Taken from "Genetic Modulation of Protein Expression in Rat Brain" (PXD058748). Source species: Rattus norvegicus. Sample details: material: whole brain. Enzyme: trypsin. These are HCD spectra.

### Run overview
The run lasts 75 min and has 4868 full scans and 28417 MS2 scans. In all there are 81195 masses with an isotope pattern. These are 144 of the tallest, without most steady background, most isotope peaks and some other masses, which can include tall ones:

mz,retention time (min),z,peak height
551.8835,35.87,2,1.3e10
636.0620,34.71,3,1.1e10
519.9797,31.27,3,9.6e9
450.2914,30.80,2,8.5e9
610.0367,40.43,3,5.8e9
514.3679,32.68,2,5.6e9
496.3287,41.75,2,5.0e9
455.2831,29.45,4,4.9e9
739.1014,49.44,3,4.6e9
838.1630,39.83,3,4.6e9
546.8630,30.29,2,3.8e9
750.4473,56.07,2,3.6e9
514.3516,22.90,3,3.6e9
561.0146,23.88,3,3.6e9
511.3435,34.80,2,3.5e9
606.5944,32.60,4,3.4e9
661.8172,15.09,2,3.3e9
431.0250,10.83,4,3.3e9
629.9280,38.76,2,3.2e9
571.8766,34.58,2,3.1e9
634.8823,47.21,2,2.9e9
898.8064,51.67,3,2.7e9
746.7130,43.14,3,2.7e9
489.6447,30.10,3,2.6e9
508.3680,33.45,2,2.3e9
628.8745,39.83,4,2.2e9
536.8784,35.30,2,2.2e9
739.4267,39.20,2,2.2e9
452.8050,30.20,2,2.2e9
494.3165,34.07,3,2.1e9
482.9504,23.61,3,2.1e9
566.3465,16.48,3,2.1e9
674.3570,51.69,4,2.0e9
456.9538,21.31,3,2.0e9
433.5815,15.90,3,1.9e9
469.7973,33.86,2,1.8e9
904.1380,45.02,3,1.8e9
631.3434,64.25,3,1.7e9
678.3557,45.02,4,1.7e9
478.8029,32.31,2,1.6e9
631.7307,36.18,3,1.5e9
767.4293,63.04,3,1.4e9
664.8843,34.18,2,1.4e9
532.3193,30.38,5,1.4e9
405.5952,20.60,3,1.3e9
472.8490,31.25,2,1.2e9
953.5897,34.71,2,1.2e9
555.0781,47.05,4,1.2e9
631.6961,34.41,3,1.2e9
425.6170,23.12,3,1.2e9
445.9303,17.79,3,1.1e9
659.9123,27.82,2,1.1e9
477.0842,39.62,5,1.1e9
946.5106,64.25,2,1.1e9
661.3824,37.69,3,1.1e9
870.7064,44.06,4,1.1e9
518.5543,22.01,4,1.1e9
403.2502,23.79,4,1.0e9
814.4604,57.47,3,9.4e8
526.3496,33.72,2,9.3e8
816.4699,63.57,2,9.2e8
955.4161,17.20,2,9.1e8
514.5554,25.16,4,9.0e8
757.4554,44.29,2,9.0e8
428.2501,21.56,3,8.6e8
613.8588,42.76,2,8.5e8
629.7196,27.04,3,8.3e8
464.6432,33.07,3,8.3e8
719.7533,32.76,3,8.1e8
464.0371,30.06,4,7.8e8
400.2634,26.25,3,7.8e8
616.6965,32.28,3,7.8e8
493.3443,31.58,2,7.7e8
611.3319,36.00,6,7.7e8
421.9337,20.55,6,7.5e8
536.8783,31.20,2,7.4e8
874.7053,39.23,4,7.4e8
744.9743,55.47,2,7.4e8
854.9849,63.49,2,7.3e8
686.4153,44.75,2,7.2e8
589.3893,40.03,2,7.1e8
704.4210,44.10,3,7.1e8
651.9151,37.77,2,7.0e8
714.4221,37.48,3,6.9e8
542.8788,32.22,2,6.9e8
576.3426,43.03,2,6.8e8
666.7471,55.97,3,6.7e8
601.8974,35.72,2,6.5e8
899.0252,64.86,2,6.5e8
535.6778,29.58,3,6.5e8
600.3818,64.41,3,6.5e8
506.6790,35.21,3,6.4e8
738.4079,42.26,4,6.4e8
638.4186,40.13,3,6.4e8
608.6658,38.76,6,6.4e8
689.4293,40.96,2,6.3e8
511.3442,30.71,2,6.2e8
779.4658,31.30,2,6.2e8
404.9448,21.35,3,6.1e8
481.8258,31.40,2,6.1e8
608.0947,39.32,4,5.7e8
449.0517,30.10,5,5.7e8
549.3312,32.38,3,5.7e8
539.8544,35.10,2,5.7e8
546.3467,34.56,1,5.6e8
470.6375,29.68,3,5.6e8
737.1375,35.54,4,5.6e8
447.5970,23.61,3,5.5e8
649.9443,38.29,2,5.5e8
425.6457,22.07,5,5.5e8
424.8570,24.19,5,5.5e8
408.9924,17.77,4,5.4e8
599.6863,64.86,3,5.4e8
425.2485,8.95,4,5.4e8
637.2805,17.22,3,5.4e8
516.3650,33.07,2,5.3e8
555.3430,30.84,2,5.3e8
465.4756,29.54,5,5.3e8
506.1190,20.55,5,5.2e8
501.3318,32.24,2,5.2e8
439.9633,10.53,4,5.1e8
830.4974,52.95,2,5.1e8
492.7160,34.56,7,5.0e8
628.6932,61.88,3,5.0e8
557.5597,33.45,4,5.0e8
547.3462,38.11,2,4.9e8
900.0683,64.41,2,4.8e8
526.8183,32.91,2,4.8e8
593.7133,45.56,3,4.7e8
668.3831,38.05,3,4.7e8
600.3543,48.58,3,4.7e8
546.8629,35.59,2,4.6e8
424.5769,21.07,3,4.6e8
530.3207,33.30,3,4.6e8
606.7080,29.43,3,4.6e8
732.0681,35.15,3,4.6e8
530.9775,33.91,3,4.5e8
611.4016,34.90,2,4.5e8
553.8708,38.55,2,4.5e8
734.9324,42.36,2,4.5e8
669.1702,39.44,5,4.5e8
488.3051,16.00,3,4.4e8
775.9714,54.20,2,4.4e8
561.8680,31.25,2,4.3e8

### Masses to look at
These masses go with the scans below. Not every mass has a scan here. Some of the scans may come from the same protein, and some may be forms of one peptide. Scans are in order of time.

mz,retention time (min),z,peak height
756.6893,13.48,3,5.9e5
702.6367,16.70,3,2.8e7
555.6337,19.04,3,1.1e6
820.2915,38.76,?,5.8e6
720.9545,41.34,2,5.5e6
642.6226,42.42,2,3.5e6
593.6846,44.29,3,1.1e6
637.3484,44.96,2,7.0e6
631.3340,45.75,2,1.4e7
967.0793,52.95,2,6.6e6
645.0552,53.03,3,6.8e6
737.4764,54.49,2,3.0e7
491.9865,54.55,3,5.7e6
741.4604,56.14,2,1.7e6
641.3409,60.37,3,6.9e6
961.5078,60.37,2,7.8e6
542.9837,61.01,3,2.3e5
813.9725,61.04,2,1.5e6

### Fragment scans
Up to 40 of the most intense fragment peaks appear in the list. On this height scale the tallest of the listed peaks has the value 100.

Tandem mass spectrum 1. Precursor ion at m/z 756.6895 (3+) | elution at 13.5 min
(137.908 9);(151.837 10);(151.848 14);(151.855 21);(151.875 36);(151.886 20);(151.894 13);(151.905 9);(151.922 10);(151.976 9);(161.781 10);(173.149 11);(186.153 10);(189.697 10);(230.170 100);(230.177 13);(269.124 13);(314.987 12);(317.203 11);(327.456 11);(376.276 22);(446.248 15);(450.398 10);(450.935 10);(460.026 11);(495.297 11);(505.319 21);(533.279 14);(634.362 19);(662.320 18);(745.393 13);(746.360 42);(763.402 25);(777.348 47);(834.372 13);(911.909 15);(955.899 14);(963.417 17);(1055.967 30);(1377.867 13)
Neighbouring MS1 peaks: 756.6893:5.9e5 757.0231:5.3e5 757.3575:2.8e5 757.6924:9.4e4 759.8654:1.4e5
What each peak is: y1 = 376.276, y2 = 505.319, y3 = 634.362, y4 = 763.402, y10++ = 746.360, y13++ = 911.909, b1 = 317.203, b2 = 446.248, b3 = 533.279, b4 = 662.320, b5 = 777.348, b6 = 834.372, b7 = 963.417, y4-H2O = 745.393, intact tag = 230.170
Peptide call: [TMT6plex]-SESEDGEREQEEEEK[TMT6plex] - 0.99

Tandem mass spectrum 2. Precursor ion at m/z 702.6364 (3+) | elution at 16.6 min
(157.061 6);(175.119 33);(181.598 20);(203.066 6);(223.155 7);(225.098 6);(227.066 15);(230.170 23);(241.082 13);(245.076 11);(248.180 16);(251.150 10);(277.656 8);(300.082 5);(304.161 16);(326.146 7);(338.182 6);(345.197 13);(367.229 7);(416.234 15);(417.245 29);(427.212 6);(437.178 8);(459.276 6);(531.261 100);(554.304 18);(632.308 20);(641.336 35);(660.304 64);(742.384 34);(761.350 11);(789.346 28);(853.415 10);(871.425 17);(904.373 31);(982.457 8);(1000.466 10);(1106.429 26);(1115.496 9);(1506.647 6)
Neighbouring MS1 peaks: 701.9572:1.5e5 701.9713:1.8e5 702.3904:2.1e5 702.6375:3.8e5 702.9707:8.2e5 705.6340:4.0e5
What each peak is: y1 = 175.119, y2 = 304.161, y3 = 417.245, y4 = 554.304, y4++ = 277.656, y5 = 641.336, y6 = 742.384, y7 = 871.425, y8 = 1000.466, y9 = 1115.496, b1 = 345.197, b2 = 416.234, b3 = 531.261, b4 = 660.304, b5 = 789.346, b6 = 904.373, b8 = 1106.429, y7-H2O = 853.415, y7-H2O++ = 427.212, y8-H2O = 982.457, a4 = 632.308, a5 = 761.350, int DS = 203.066, int HL-CO = 223.155, int SH = 225.098, int DE-H2O = 227.066, int DE = 245.076, int HL = 251.150, int TSH = 326.146, int SHL = 338.182, intact tag = 230.170
Peptide call: [TMT6plex]-DADEEDSDEETSHLER - 0.99

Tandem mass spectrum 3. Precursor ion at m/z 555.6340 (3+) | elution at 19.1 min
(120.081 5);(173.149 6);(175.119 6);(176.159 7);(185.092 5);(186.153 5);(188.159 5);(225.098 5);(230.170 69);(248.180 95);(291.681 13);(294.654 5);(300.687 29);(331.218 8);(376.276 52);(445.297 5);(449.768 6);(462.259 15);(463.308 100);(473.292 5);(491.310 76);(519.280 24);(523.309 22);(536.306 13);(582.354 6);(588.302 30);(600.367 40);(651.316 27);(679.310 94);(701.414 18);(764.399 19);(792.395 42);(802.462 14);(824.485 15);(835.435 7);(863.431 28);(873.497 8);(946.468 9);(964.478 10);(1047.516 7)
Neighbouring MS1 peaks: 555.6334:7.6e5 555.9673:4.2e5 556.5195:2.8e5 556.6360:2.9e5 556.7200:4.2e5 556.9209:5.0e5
What each peak is: y1 = 376.276, y2 = 463.308, y3 = 600.367, y3++ = 300.687, y4 = 701.414, y5 = 802.462, y6 = 873.497, b1 = 331.218, b2 = 462.259, b3 = 519.280, b4 = 679.310, b5 = 792.395, b6 = 863.431, b7 = 964.478, y2-H2O = 445.297, y3-H2O = 582.354, y3-H2O++ = 291.681, b7-H2O = 946.468, b8-H2O = 1047.516, a4 = 651.316, a5 = 764.399, a6 = 835.435, int HS = 225.098, intact tag = 230.170
Peptide call: [TMT6plex]-TMGC[Carbamidomethyl]LATTHSK[TMT6plex] - 0.99

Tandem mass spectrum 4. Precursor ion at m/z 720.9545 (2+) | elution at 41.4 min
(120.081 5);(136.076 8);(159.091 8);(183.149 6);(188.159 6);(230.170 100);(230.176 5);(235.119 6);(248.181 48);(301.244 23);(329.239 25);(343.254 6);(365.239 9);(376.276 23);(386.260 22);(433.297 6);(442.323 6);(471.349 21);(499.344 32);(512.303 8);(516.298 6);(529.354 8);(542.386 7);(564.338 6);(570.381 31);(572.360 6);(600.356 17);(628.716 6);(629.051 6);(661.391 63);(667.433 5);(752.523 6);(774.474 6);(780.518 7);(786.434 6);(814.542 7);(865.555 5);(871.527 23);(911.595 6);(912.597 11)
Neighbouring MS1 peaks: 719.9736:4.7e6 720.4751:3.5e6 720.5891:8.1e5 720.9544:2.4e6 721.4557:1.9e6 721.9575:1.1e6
What each peak is: y1 = 376.276, y3 = 564.338, y4 = 661.391, y5 = 774.474, y6 = 871.527, b1 = 329.239, b2 = 386.260, b3 = 499.344, b4 = 570.381, b5 = 667.433, b6 = 780.518, a1 = 301.244, a3 = 471.349, a4 = 542.386, a6 = 752.523, intact tag = 230.170
Peptide call: [TMT6plex]-VGLAPLPGMK[TMT6plex] - 0.99

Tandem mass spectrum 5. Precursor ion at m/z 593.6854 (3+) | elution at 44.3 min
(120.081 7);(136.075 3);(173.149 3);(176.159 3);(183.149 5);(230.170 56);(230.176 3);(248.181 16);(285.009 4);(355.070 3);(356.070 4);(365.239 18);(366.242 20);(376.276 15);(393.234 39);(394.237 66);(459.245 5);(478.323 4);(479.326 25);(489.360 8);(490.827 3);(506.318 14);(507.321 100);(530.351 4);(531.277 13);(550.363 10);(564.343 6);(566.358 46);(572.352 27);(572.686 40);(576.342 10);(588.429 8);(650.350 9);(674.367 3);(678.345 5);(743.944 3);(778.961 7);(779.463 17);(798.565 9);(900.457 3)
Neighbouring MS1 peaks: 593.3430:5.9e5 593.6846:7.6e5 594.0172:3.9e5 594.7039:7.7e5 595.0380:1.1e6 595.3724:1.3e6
What each peak is: y1 = 376.276, y2 = 489.360, y3 = 588.429, y5 = 798.565, b2 = 531.277, b3 = 678.345, a3 = 650.350, precursor-CH4SO+++ = 572.352, F immonium = 120.081, intact tag = 230.170, precursor-CH4SO+++ M+1 = 572.686
Peptide call: [TMT6plex]-WDFM[Oxidation]RPIVLK[TMT6plex] - 0.90

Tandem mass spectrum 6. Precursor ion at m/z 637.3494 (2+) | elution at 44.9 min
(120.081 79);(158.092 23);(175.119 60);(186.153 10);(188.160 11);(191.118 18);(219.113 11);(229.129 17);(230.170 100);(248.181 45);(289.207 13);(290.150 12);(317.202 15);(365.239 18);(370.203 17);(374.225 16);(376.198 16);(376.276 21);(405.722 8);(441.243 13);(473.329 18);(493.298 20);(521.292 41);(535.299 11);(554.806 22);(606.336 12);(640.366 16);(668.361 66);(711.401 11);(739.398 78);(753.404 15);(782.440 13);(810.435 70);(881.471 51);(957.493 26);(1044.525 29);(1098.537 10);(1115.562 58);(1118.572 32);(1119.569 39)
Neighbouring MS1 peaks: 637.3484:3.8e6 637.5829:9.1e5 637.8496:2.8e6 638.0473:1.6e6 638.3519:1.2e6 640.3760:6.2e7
What each peak is: y1 = 175.119, y5 = 535.299, y6 = 606.336, y7 = 753.404, y9 = 957.493, b1 = 317.202, b2 = 374.225, b3 = 521.292, b4 = 668.361, b5 = 739.398, b6 = 810.435, b7 = 881.471, y1-NH3 = 158.092, y2-NH3 = 229.129, y3-NH3 = 376.198, a1 = 289.207, a3 = 493.298, a4 = 640.366, a5 = 711.401, a6 = 782.440, int FA-CO = 191.118, int FA = 219.113, int FAA = 290.150, F immonium = 120.081, intact tag = 230.170
Peptide call: [TMT6plex]-SGFFAAAFAR - 0.99

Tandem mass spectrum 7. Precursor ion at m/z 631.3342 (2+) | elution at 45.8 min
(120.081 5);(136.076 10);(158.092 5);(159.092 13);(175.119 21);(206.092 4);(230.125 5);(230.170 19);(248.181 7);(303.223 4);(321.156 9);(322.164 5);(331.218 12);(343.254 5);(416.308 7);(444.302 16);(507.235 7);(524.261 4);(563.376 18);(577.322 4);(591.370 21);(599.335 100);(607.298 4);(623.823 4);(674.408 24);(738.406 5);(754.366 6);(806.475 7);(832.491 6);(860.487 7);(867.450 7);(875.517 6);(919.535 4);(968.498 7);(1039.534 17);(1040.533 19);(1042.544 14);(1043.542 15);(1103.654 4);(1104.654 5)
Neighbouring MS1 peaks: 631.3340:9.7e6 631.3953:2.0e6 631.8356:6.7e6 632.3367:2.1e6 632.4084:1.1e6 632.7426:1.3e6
What each peak is: y1 = 175.119, y3 = 524.261, b1 = 331.218, b2 = 444.302, b3 = 591.370, b4 = 738.406, y1-NH3 = 158.092, y2-NH3 = 321.156, y3-NH3 = 507.235, y4-CH4SO = 607.298, y5-CH4SO = 754.366, y6-CH4SO = 867.450, b4-CH4SO = 674.408, b5-CH4SO = 860.487, a1 = 303.223, a2 = 416.308, a3 = 563.376, precursor-CH4SO++ = 599.335, F immonium = 120.081, Y immonium = 136.076, W immonium = 159.092, intact tag = 230.170
Peptide call: [TMT6plex]-TIFM[Oxidation]WYR - 0.98

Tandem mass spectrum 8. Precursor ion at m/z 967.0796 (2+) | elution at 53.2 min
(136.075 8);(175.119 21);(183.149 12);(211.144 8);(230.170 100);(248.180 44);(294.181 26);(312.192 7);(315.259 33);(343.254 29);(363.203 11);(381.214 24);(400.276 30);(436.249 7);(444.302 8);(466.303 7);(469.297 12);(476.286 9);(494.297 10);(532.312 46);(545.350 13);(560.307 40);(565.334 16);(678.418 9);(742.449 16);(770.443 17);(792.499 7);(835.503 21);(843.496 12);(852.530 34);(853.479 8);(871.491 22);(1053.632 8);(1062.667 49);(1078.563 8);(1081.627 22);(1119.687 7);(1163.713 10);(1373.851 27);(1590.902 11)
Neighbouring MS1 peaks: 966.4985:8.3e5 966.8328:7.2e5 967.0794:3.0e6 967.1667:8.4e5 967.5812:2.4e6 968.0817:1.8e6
What each peak is: y1 = 175.119, y8 = 852.530, y10 = 1062.667, y11 = 1163.713, y13 = 1373.851, y15 = 1590.902, b1 = 343.254, b2 = 400.276, b3 = 560.307, b5 = 770.443, b6 = 871.491, b8 = 1081.627, y8-NH3 = 835.503, y13-H2O++ = 678.418, b6-H2O = 853.479, a1 = 315.259, a3 = 532.312, a5 = 742.449, a6 = 843.496, a8 = 1053.632, int PL-CO = 183.149, int PL = 211.144, int PPV = 294.181, int PLT = 312.192, int PPVS = 381.214, int PPVSI = 494.297, int PPVSIA = 565.334, intact tag = 230.170
Peptide call: [TMT6plex]-IGC[Carbamidomethyl]PLTPLPPVSIAIR - 0.90

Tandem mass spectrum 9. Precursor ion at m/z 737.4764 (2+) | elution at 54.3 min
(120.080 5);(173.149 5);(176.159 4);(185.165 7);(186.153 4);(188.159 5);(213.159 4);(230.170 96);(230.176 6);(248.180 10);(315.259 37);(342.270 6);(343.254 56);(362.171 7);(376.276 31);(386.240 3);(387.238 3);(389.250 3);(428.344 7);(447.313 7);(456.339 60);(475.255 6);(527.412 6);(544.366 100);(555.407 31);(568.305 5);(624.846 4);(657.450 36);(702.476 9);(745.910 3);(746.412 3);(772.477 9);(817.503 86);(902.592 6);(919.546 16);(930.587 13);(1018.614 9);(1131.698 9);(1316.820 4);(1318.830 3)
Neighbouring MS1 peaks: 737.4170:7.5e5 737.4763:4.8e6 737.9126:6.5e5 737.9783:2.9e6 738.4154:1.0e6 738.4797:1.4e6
What each peak is: y1 = 376.276, y2 = 447.313, y3 = 544.366, y4 = 657.450, y5 = 772.477, y6 = 919.546, y7 = 1018.614, y8 = 1131.698, b1 = 343.254, b2 = 456.339, b3 = 555.407, b4 = 702.476, b5 = 817.503, b6 = 930.587, a1 = 315.259, a2 = 428.344, a3 = 527.412, a6 = 902.592, int LV-CO = 185.165, int LV = 213.159, int VFD = 362.171, int LVFD = 475.255, F immonium = 120.080, intact tag = 230.170
Peptide call: [TMT6plex]-ILVFDIPAK[TMT6plex] - 0.99

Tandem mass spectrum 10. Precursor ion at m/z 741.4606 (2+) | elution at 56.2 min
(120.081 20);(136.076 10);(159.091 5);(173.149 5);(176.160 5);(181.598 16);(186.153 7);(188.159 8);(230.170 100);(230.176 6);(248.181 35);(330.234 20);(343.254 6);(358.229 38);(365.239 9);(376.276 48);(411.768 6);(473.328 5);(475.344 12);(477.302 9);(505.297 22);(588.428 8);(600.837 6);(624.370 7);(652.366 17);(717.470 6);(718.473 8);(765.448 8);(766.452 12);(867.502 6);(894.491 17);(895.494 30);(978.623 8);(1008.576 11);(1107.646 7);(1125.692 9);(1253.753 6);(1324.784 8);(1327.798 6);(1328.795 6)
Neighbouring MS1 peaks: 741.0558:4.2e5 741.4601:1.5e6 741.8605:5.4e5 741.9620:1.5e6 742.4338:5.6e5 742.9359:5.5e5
What each peak is: y1 = 376.276, y2 = 475.344, y3 = 588.428, y4 = 717.470, b1 = 358.229, b2 = 505.297, b3 = 652.366, b4 = 765.448, b5 = 894.491, a1 = 330.234, a2 = 477.302, a3 = 624.370, F immonium = 120.081, intact tag = 230.170
Peptide call: [TMT6plex]-QFFLELVK[TMT6plex] - 0.99

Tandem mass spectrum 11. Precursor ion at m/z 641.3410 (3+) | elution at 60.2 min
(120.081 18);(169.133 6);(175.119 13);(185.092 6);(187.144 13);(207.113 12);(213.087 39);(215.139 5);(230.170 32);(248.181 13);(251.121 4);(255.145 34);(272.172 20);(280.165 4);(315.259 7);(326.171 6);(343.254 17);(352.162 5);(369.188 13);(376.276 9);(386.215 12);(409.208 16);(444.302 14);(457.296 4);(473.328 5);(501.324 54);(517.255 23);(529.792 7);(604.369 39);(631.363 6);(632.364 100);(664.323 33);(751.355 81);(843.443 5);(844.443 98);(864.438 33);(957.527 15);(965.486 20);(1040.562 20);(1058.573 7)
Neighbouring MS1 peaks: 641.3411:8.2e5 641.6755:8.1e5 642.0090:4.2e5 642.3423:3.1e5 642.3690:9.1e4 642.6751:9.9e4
What each peak is: y1 = 175.119, y2 = 272.172, y3 = 386.215, y4 = 517.255, y5 = 664.323, y6 = 751.355, y7 = 864.438, y8 = 965.486, b1 = 343.254, b2 = 444.302, b3 = 501.324, b4 = 632.364, b6 = 844.443, b7 = 957.527, b8 = 1058.573, y2-NH3 = 255.145, y3-NH3 = 369.188, b8-H2O = 1040.562, a1 = 315.259, a3 = 473.328, a4 = 604.369, int PD-CO = 185.092, int LT-CO = 187.144, int PD = 213.087, int LT = 215.139, int PDL = 326.171, F immonium = 120.081, intact tag = 230.170
Peptide call: [TMT6plex]-LTGMPDLTLSFMNPR - 0.99

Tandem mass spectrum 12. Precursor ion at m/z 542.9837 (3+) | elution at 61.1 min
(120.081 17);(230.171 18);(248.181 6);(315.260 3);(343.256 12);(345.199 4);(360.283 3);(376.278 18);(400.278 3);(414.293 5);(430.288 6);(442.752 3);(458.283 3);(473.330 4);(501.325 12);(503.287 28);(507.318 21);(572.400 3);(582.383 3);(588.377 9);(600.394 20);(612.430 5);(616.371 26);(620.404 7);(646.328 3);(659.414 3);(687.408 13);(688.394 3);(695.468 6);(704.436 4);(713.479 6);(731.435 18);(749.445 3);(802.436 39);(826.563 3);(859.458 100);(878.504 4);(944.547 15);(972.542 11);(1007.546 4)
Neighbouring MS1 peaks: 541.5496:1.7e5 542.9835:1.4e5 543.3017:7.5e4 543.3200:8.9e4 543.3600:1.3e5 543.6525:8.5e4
What each peak is: y1 = 376.278, y2 = 507.318, y3 = 620.404, y4 = 749.445, b2 = 400.278, b3 = 501.325, b4 = 600.394, b5 = 731.435, b6 = 878.504, b7 = 1007.546, b4-H2O = 582.383, a3 = 473.330, a4 = 572.400, F immonium = 120.081, intact tag = 230.171
Peptide call: [TMT6plex]-GLTVMFEIMK[TMT6plex] - 0.98

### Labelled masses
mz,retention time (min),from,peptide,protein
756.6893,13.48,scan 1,[TMT6plex]-SESEDGEREQEEEEK[TMT6plex],Ptprg
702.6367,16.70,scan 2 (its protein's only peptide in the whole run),[TMT6plex]-DADEEDSDEETSHLER,Mtres1 (rests on one peptide)
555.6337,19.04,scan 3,[TMT6plex]-TMGC[Carbamidomethyl]LATTHSK[TMT6plex],Abat
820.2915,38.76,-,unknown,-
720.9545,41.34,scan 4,[TMT6plex]-VGLAPLPGMK[TMT6plex],Ptprg
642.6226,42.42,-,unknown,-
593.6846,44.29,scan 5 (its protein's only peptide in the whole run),[TMT6plex]-WDFM[Oxidation]RPIVLK[TMT6plex],Cul5 (rests on one peptide)
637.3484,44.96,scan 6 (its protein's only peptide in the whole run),[TMT6plex]-SGFFAAAFAR,Tbcc (rests on one peptide)
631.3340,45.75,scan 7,[TMT6plex]-TIFM[Oxidation]WYR,Abat
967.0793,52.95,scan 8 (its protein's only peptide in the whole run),[TMT6plex]-IGC[Carbamidomethyl]PLTPLPPVSIAIR,Rab3gap1 (rests on one peptide)
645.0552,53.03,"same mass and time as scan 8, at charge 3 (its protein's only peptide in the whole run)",[TMT6plex]-IGC[Carbamidomethyl]PLTPLPPVSIAIR,Rab3gap1 (rests on one peptide)
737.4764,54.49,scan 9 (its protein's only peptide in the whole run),[TMT6plex]-ILVFDIPAK[TMT6plex],Wdr54 (rests on one peptide)
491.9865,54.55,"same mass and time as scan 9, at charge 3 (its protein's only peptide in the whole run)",[TMT6plex]-ILVFDIPAK[TMT6plex],Wdr54 (rests on one peptide)
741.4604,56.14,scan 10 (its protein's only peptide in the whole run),[TMT6plex]-QFFLELVK[TMT6plex],Pde11a (rests on one peptide)
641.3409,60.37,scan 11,[TMT6plex]-LTGMPDLTLSFMNPR,Ap3m2
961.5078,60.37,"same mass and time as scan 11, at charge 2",[TMT6plex]-LTGMPDLTLSFMNPR,Ap3m2
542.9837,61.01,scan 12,[TMT6plex]-GLTVMFEIMK[TMT6plex],Arfgef2 (or a close relative)
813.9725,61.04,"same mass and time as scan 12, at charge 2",[TMT6plex]-GLTVMFEIMK[TMT6plex],Arfgef2 (or a close relative)

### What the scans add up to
- Scans 1 and 4: 2 peptides of Receptor-type tyrosine-protein phosphatase gamma (Ptprg, F1LP13). These scans cover residues 586-600 and 1189-1198 of its 1442 residues.
- Scans 3 and 7: 2 peptides of 4-aminobutyrate aminotransferase, mitochondrial (Abat, P50554). These scans cover residues 174-180 and 221-231 of its 500 residues.